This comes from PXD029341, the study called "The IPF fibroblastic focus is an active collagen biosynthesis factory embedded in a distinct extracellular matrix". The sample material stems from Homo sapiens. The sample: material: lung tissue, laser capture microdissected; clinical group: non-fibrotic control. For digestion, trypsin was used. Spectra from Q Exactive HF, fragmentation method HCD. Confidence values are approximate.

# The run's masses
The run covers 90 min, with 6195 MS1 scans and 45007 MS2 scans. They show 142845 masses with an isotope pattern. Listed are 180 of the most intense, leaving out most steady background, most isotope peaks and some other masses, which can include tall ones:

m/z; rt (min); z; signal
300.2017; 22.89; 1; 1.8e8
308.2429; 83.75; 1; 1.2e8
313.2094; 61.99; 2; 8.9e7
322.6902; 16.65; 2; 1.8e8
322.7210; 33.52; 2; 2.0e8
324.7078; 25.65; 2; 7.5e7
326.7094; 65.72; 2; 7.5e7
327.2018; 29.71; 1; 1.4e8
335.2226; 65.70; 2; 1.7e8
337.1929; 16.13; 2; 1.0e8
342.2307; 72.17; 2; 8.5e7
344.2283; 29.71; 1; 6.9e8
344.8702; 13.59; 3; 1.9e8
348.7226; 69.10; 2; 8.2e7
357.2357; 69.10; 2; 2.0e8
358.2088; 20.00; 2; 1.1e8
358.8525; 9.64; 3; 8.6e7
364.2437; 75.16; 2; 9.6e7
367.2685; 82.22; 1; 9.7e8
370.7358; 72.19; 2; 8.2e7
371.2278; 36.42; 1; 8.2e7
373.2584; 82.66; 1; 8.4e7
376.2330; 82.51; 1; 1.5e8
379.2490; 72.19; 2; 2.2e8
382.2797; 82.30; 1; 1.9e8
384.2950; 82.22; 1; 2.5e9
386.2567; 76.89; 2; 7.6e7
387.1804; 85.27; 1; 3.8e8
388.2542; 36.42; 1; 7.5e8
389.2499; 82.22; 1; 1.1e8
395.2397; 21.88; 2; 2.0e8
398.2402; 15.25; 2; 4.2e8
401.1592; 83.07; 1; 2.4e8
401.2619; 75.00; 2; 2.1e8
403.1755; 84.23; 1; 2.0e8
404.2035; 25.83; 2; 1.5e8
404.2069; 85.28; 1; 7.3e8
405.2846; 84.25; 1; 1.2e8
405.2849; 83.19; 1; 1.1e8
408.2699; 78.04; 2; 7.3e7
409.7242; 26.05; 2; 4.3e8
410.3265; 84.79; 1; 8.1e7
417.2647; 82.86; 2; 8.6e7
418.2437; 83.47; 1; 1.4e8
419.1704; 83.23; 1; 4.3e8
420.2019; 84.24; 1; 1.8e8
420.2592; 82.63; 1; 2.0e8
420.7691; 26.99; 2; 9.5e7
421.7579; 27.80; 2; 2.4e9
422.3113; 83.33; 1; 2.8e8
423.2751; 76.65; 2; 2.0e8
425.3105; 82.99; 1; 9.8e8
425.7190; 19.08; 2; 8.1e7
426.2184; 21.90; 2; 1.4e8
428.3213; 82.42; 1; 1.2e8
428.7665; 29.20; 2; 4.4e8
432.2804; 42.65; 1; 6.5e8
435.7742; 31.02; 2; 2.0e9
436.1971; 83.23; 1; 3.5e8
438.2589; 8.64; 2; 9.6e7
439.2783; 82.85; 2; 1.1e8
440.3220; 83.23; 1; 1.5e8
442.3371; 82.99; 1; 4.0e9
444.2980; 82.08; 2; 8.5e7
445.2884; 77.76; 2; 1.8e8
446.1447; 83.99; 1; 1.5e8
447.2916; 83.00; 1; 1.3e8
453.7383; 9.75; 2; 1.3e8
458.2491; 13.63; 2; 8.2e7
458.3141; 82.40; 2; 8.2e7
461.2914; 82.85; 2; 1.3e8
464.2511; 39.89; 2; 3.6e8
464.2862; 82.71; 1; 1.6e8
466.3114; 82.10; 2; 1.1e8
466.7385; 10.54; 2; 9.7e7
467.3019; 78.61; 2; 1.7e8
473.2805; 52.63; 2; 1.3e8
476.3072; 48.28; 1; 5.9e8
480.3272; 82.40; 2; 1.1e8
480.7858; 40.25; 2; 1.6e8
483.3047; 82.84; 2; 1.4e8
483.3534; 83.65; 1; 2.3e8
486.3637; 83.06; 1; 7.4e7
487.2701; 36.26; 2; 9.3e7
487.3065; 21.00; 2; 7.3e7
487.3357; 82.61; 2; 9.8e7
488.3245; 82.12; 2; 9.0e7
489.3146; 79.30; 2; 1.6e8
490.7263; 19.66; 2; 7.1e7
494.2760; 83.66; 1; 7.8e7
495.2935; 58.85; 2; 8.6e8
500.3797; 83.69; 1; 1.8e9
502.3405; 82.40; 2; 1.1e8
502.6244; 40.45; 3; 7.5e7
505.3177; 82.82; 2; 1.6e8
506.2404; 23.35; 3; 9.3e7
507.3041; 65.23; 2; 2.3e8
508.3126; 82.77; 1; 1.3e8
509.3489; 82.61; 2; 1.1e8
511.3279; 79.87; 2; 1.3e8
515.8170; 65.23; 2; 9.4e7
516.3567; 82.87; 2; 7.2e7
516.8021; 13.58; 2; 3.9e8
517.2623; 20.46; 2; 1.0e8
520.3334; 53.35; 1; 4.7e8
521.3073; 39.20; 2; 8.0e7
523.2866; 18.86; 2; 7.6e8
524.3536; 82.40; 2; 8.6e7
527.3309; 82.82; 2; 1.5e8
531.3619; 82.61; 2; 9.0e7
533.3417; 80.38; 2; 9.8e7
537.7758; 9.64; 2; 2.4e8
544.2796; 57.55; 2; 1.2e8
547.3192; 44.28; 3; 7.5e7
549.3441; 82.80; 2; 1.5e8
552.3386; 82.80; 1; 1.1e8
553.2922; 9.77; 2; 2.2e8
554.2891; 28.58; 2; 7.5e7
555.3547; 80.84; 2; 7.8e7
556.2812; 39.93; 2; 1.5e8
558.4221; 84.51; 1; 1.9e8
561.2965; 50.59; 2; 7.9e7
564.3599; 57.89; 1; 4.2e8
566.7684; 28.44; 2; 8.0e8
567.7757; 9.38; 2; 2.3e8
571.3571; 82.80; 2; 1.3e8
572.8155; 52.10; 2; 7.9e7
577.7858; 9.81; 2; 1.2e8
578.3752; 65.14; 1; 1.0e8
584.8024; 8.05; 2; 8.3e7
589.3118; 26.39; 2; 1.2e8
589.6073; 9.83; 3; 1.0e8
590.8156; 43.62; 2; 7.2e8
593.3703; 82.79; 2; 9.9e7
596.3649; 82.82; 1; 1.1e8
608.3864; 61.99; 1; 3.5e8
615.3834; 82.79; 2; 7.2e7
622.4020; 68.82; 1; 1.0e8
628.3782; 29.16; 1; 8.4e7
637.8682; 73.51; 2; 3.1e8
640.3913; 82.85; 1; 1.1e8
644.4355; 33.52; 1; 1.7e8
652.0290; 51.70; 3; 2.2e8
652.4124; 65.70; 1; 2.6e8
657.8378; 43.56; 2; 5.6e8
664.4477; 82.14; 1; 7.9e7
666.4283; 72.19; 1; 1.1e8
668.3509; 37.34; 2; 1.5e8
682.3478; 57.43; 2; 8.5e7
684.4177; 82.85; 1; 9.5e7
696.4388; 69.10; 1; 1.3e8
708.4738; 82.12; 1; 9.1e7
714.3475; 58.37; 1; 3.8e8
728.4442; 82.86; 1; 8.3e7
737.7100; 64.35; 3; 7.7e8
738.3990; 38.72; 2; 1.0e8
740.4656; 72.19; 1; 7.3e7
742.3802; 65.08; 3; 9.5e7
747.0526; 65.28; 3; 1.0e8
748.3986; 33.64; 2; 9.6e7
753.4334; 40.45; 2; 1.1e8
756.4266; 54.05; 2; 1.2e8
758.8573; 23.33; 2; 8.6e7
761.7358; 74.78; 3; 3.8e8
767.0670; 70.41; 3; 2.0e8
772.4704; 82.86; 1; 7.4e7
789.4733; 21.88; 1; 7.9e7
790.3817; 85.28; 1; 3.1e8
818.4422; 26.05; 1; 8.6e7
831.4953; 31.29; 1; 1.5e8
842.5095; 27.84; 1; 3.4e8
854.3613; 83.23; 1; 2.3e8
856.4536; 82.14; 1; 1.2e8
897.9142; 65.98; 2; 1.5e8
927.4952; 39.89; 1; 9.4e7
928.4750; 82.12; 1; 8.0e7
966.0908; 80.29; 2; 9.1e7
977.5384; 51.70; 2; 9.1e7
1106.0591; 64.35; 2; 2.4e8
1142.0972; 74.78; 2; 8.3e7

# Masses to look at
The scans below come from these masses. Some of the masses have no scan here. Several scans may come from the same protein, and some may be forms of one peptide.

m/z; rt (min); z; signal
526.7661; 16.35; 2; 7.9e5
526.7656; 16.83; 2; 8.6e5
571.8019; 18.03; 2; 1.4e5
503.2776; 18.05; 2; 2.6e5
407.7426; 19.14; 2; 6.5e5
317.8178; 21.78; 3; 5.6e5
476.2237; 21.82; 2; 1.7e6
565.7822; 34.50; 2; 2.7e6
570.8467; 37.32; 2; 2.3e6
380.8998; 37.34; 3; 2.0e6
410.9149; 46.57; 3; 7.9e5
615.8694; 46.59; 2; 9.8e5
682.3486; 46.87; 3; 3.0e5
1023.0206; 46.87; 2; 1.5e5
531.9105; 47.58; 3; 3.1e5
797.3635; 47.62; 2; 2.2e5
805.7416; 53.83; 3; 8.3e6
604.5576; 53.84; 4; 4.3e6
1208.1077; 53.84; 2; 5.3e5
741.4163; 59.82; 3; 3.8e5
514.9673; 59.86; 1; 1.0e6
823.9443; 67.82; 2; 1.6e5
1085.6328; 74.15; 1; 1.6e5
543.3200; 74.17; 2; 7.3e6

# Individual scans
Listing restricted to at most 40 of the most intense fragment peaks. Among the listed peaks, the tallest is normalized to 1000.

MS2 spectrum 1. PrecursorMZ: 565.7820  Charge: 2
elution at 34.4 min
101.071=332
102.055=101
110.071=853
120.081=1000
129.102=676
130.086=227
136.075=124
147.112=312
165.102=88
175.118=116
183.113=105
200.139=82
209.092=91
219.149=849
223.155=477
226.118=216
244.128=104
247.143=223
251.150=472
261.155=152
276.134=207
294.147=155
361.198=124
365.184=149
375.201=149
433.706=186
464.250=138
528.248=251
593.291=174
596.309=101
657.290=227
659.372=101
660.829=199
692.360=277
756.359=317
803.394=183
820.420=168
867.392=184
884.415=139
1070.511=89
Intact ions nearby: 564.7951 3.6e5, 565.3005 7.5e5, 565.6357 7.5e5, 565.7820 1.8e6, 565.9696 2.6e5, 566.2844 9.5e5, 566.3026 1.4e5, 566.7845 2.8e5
Peak identities: 101.071 immonium Q; 102.055 immonium E; 120.081 immonium F; 129.102 y1-H2O; 130.086 y1-NH3; 136.075 immonium Y; 147.112 y1; 219.149 a2; 247.143 b2; 276.134 internal FQ; 294.147 y2; 365.184 y3; 375.201 b3; 433.706 y7-H2O++; 464.250 y4-CH4SO; 528.248 y4; 593.291 y5-CH4SO; 657.290 y5; 692.360 y6-CH4SO; 756.359 y6; 820.420 y7-CH4SO; 867.392 y7-NH3; 884.415 y7
Matches:
#1 VFQVEYAM(ox)K (confidence 0.99)

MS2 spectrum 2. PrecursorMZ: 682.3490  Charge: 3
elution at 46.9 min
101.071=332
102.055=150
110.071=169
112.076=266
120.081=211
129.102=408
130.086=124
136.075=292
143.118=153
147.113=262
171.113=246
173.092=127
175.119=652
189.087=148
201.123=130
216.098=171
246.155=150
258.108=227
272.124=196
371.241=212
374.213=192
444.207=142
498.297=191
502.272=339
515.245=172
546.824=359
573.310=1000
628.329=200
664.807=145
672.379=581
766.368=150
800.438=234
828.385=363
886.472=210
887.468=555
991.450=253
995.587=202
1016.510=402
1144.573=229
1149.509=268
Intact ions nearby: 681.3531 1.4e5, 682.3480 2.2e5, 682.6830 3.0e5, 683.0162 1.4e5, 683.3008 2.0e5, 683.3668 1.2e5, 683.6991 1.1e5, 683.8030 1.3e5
Peak identities: 101.071 immonium Q; 102.055 immonium E; 143.118 internal VA-CO; 171.113 internal VA; 173.092 b2; 175.119 y1; 201.123 internal LS; 216.098 internal SQ; 246.155 y2; 258.108 internal QE; 272.124 internal K(fo)D; 374.213 y3; 444.207 b4; 502.272 y4; 515.245 b5; 573.310 y5; 628.329 b6; 672.379 y6; 800.438 y7; 887.468 y8; 1016.510 y9; 1144.573 y10
Matches:
#1 TAK(fo)DALSSVQESQVAQQAR (confidence 0.90)

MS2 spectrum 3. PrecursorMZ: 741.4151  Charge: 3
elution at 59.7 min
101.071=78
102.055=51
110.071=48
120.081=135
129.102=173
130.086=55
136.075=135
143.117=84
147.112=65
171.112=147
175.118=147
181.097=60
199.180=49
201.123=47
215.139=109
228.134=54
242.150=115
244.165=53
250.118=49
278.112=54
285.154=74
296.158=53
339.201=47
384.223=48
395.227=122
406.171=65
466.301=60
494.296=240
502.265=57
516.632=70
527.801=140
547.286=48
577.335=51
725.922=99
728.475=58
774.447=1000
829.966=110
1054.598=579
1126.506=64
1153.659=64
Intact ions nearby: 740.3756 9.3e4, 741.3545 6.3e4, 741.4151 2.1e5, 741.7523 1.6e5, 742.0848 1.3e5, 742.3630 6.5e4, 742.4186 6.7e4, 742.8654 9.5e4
Peak identities: 101.071 immonium Q; 129.102 a2; 136.075 immonium Y; 143.117 internal GI-CO; 171.112 internal GI; 175.118 y1; 201.123 internal TV; 228.134 internal IN; 250.118 internal NY-CO; 278.112 internal NY; 285.154 internal GIN; 296.158 internal PPT; 384.223 b4; 395.227 internal PPTV; 406.171 internal NYQ; 494.296 internal PPTVV; 527.801 y10++; 547.286 b5; 577.335 y11++; 725.922 y14++; 728.475 y6; 774.447 y15++; 829.966 y16-NH3++; 1054.598 y10; 1153.659 y11
Matches:
#1 VGINYQPPTVVPGGDLAK(me)VQR (confidence 0.35)

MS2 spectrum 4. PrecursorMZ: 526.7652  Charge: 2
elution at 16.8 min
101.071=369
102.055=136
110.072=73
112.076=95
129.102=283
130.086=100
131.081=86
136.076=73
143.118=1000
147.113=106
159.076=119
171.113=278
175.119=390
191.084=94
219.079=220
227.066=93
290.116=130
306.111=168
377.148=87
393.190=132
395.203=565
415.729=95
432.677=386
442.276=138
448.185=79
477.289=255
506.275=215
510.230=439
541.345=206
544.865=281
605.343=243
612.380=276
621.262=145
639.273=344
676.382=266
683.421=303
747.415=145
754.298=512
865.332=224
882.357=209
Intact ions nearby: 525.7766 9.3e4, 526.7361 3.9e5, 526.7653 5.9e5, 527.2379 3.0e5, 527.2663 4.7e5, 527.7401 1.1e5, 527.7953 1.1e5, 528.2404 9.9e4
Peak identities: 131.081 a2; 159.076 b2; 175.119 y1; 290.116 internal AM(ox)A; 306.111 b3; 377.148 b4; 393.190 y3; 442.276 y4-CH4SO; 448.185 b5; 506.275 y4; 541.345 y5-CH4SO; 605.343 y5; 612.380 y6-CH4SO; 676.382 y6; 683.421 y7-CH4SO; 747.415 y7
Matches:
#1 SAM(ox)AAVLAM(ox)R (confidence 0.99)
Probable second peptide in the scan: GLQDEDGYR, charge 2, m/z 526.74; its peaks: 171.113 b2; 395.203 y3; 510.230 y4; 639.273 y5; 754.298 y6; 882.357 y7

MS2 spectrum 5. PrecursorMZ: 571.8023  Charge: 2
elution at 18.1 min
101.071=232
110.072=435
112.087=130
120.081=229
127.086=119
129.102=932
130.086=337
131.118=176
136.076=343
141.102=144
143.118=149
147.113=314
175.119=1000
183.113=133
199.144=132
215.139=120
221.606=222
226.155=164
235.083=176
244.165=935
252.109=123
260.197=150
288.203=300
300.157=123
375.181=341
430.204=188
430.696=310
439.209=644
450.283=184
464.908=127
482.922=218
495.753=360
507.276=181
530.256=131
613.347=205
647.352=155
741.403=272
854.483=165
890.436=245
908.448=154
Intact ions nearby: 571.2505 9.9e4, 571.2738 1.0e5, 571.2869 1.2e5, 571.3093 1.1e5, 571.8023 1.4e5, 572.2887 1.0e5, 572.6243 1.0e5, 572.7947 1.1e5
Peak identities: 101.071 immonium Q; 112.087 immonium R-NH3; 120.081 immonium F; 136.076 immonium Y; 175.119 y1; 450.283 y3; 530.256 b5; 613.347 y4; 741.403 y5; 854.483 y6
Matches:
#1 SSNLQYFKR (confidence 0.99)

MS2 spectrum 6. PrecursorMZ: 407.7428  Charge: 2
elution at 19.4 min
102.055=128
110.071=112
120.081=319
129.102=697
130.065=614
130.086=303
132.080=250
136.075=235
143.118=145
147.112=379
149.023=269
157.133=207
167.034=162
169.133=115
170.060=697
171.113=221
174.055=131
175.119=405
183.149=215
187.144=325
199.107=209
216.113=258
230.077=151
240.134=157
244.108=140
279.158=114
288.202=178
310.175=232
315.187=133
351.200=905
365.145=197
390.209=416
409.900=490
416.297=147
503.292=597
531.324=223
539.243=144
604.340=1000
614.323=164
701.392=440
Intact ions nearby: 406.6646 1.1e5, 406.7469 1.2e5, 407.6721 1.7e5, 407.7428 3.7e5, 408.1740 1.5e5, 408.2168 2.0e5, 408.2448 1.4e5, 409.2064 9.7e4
Peak identities: 175.119 y1; 183.149 a2; 351.200 y6++; 390.209 y3; 503.292 y4; 604.340 y5; 701.392 y6
Matches:
#1 LPTISQR (confidence 0.99)

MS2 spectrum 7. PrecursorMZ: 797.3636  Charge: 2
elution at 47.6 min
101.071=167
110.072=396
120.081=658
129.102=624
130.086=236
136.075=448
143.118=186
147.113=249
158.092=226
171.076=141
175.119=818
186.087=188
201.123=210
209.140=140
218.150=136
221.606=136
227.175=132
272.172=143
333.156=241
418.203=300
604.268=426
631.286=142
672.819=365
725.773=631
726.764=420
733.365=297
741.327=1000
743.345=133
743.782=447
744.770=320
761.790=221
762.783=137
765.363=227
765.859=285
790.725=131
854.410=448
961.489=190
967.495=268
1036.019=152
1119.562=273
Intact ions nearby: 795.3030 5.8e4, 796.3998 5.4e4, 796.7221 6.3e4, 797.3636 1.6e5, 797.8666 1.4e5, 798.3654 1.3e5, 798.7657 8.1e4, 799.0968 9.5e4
Peak identities: 101.071 immonium Q; 110.072 immonium H; 120.081 immonium F; 158.092 a2; 175.119 y1; 186.087 b2; 227.175 internal LI; 333.156 b3; 418.203 y3; 604.268 y5; 631.286 y10++; 741.327 y6; 765.363 prec-CH4SO++; 765.859 prec-CH4SO++ iso1; 854.410 y7; 967.495 y8
Matches:
#1 NAFM(ox)M(ox)LIHADQDR (confidence 0.99)

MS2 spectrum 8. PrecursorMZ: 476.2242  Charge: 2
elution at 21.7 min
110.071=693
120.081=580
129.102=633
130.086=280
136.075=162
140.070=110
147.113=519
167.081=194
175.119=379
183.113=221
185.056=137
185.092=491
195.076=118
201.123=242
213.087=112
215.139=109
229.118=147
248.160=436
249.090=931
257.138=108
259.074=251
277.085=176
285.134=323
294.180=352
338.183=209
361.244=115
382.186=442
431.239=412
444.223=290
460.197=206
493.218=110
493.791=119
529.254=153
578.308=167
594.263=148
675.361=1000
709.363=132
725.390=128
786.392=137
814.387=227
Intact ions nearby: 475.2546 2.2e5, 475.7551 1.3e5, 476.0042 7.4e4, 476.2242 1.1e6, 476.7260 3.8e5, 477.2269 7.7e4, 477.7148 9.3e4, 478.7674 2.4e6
Peak identities: 110.071 immonium H; 120.081 immonium F; 129.102 y1-H2O; 130.086 y1-NH3; 147.113 y1; 213.087 b2-CH4SO; 249.090 a2; 257.138 internal FH-CO; 259.074 b2-H2O; 277.085 b2; 285.134 internal FH; 294.180 y2; 338.183 y5++; 382.186 internal PFH; 431.239 y3; 444.223 prec-CH4SO++; 529.254 internal PFHF; 578.308 y4; 594.263 b5-CH4SO; 675.361 y5; 786.392 y6-H2O
Matches:
#1 M(ox)EPFHFK (confidence 0.99)

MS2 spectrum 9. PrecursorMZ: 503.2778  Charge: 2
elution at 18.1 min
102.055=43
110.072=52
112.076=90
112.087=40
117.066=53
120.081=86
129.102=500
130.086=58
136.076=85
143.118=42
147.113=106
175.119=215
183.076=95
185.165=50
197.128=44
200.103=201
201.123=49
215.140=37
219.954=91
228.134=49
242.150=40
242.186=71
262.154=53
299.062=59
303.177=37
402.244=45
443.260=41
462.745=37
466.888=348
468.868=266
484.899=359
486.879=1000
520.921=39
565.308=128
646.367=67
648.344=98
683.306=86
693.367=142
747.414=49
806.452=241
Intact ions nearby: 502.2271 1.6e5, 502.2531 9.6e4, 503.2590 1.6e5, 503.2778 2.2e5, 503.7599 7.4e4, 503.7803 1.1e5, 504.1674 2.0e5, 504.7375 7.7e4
Peak identities: 112.087 immonium R-NH3; 136.076 immonium Y; 175.119 y1; 183.076 b2-NH3; 200.103 b2; 303.177 y2; 402.244 y3; 565.308 y4; 693.367 y5; 806.452 y6
Matches:
#1 AQLQYVQR (confidence 0.99)

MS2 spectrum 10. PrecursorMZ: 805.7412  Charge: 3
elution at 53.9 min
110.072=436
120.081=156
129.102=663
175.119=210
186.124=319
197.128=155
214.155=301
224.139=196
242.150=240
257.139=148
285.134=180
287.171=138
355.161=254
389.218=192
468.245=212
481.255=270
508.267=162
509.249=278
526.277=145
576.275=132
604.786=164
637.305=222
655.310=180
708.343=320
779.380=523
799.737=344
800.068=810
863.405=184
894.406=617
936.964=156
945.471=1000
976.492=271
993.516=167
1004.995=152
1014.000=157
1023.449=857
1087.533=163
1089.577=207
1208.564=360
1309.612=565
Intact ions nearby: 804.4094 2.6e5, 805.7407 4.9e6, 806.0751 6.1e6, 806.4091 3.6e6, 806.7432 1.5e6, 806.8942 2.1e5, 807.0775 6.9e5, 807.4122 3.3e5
Peak identities: 110.072 immonium H; 120.081 immonium F; 175.119 y1; 186.124 internal GK; 214.155 a2; 224.139 b2-H2O; 242.150 b2; 257.139 internal FH-CO; 285.134 internal FH; 287.171 internal TGK; 355.161 internal PEQ; 389.218 b3; 468.245 internal PEQL; 508.267 b4-H2O; 509.249 b4-NH3; 526.277 b4; 576.275 y10++; 604.786 y11++; 637.305 y5; 655.310 y12++; 708.343 y6; 779.380 y7; 799.737 prec-H2O+++; 800.068 prec-NH3+++; 863.405 b7-NH3; 894.406 y8; 936.964 y17-NH3++; 945.471 y17++; 976.492 b8-NH3; 993.516 b8; 1004.995 y18-H2O++; 1014.000 y18++; 1023.449 y9; 1087.533 y19++; 1089.577 b9-NH3; 1208.564 y11; 1309.612 y12
Matches:
#1 QLFHPEQLITGKEDAANNYAR (confidence 0.99)

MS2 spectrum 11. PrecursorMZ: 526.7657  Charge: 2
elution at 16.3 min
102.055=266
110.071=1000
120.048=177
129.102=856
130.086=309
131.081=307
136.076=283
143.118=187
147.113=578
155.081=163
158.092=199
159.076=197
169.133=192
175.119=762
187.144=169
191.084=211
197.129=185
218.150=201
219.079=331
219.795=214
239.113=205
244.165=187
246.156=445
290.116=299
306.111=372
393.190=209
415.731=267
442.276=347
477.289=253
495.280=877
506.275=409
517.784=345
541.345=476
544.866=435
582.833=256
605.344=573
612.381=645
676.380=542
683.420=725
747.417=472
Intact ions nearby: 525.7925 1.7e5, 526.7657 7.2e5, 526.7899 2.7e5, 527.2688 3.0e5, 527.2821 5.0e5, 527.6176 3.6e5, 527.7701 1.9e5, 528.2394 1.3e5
Same precursor as scan 4 and at about the same time. The peaks in common include that scan's b2, b3, y1, y3, y4, y5, y6 and y7.
Peak identities: 131.081 a2; 158.092 y1-NH3; 159.076 b2; 175.119 y1; 290.116 internal AM(ox)A; 306.111 b3; 393.190 y3; 442.276 y4-CH4SO; 506.275 y4; 541.345 y5-CH4SO; 605.344 y5; 612.381 y6-CH4SO; 676.380 y6; 683.420 y7-CH4SO; 747.417 y7
Matches:
#1 SAM(ox)AAVLAM(ox)R (confidence 0.99)

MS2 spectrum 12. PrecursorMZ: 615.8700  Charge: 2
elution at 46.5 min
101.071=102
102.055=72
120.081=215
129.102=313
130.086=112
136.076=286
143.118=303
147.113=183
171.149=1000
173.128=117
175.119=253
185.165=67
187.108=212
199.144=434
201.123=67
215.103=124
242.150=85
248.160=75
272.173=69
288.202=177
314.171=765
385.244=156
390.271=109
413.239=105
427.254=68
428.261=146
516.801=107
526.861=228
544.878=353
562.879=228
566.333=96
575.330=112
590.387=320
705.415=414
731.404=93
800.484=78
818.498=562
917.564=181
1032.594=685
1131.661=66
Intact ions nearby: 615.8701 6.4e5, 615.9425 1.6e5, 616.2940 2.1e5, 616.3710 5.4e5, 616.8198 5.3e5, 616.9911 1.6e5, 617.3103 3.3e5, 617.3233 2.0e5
Peak identities: 129.102 y1-H2O; 130.086 y1-NH3; 147.113 y1; 171.149 a2; 173.128 internal SI-CO; 187.108 internal VD-CO; 199.144 b2; 201.123 internal SI; 215.103 internal VD; 248.160 y2; 314.171 b3; 385.244 a4; 390.271 y3; 413.239 b4; 427.254 internal VDVL; 516.801 y9++; 566.333 y10++; 590.387 y5; 705.415 y6; 800.484 y7-H2O; 818.498 y7; 917.564 y8; 1032.594 y9; 1131.661 y10
Matches:
#1 VVDVLDSIK(me)TK (confidence 0.90)

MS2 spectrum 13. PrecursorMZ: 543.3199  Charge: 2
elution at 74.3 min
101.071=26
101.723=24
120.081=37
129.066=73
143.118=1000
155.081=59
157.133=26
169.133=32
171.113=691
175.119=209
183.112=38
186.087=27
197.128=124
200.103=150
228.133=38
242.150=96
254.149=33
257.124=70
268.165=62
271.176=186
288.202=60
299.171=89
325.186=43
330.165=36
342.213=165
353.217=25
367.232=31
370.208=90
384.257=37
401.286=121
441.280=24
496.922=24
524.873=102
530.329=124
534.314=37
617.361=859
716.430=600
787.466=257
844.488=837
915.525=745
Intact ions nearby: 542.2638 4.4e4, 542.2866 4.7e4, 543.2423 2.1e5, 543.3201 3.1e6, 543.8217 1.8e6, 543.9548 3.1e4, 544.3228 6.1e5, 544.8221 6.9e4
Peak identities: 101.071 internal AG-CO; 129.066 internal AG; 143.118 a2; 171.113 b2; 175.119 y1; 200.103 internal AGA; 228.133 internal GAV; 242.150 b3; 271.176 y2-NH3; 288.202 y2; 299.171 b4; 330.165 internal SEL; 342.213 a5; 370.208 b5; 384.257 y3-NH3; 401.286 y3; 530.329 y4; 534.314 prec-H2O++; 617.361 y5; 716.430 y6; 787.466 y7; 844.488 y8; 915.525 y9
Matches:
#1 GLAGAVSELLR (confidence 0.99)

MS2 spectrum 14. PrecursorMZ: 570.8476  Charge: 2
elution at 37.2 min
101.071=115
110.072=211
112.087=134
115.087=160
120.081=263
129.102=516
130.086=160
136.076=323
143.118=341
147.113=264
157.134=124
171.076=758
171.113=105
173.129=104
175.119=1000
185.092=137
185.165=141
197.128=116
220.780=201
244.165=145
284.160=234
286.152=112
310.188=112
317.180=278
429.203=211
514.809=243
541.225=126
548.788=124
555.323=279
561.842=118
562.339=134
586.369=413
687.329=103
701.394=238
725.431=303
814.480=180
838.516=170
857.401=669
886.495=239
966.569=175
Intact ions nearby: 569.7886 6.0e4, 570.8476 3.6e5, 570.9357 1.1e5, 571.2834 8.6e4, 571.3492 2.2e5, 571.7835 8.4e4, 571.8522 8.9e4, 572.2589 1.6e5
Peak identities: 101.071 immonium Q; 112.087 immonium R-NH3; 143.118 a2; 171.113 b2; 175.119 y1; 286.152 y2-NH3; 310.188 b3-NH3; 555.323 b5; 561.842 prec-H2O++; 562.339 prec-NH3++; 586.369 y5; 701.394 y6; 725.431 b7; 814.480 y7; 838.516 b8; 966.569 b9
Matches:
#1 LGRLDAVLQR (confidence 0.99)

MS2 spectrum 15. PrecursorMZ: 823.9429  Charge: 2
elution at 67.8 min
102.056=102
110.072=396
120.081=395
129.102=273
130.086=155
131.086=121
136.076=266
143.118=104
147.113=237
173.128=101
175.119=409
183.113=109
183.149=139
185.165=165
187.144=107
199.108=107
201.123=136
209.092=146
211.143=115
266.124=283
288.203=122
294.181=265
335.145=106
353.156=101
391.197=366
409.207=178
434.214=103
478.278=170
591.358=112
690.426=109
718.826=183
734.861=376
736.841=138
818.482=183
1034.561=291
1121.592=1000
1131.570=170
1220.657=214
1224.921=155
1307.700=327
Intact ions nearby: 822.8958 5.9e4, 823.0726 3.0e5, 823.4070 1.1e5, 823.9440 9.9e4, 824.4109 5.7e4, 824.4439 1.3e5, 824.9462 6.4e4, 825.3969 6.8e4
Peak identities: 102.056 a1; 120.081 immonium F; 173.128 internal IS-CO; 175.119 y1; 183.113 internal IS-H2O; 183.149 internal PI-CO; 199.108 a2; 201.123 internal IS; 209.092 b2-H2O; 211.143 internal PI; 409.207 b4-H2O; 478.278 y3; 591.358 y4; 690.426 y5; 818.482 y6; 1034.561 y8; 1121.592 y9; 1220.657 y10; 1307.700 y11
Matches:
#1 EPISVSSEQVLK(fo)FR (confidence 0.90)

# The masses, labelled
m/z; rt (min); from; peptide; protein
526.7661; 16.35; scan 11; SAM(ox)AAVLAM(ox)R; PML
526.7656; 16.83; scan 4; SAM(ox)AAVLAM(ox)R; PML
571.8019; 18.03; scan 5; SSNLQYFKR; HIP1
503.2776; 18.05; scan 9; AQLQYVQR; GMIP
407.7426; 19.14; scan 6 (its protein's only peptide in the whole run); LPTISQR; TOMM20 (rests on one peptide)
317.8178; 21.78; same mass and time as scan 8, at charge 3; M(ox)EPFHFK; SERPING1
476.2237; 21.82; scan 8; M(ox)EPFHFK; SERPING1
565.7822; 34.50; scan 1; VFQVEYAM(ox)K; PSMA3
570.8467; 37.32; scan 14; LGRLDAVLQR; PML
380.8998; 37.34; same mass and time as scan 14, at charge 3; LGRLDAVLQR; PML
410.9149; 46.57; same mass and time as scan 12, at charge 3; VVDVLDSIK(me)TK; CA2
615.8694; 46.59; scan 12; VVDVLDSIK(me)TK; CA2
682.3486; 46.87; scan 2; TAK(fo)DALSSVQESQVAQQAR; APOC3
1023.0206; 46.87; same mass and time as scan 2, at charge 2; TAK(fo)DALSSVQESQVAQQAR; APOC3
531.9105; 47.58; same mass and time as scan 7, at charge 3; NAFM(ox)M(ox)LIHADQDR; COPB1
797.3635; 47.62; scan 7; NAFM(ox)M(ox)LIHADQDR; COPB1
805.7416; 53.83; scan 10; QLFHPEQLITGKEDAANNYAR; TUBA1A (or a close relative)
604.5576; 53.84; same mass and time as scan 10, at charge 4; QLFHPEQLITGKEDAANNYAR; TUBA1A (or a close relative)
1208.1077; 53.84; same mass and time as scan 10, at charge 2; QLFHPEQLITGKEDAANNYAR; TUBA1A (or a close relative)
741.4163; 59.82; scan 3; VGINYQPPTVVPGGDLAK(me)VQR (only a guess); TUBA1A (or a close relative), if the peptide is right
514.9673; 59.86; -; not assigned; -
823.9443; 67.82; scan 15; EPISVSSEQVLK(fo)FR; CA2
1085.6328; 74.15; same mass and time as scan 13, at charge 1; GLAGAVSELLR; TLN1
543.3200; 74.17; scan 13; GLAGAVSELLR; TLN1

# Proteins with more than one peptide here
- Scans 4, 11 and 14: 2 peptides of Protein PML (PML, P29590). These scans cover residues 316-325 and 742-751 of its 882 residues.
- Scans 12 and 15: 2 peptides of Carbonic anhydrase 2 (CA2, P00918). These scans cover residues 159-169 and 213-226 of its 260 residues.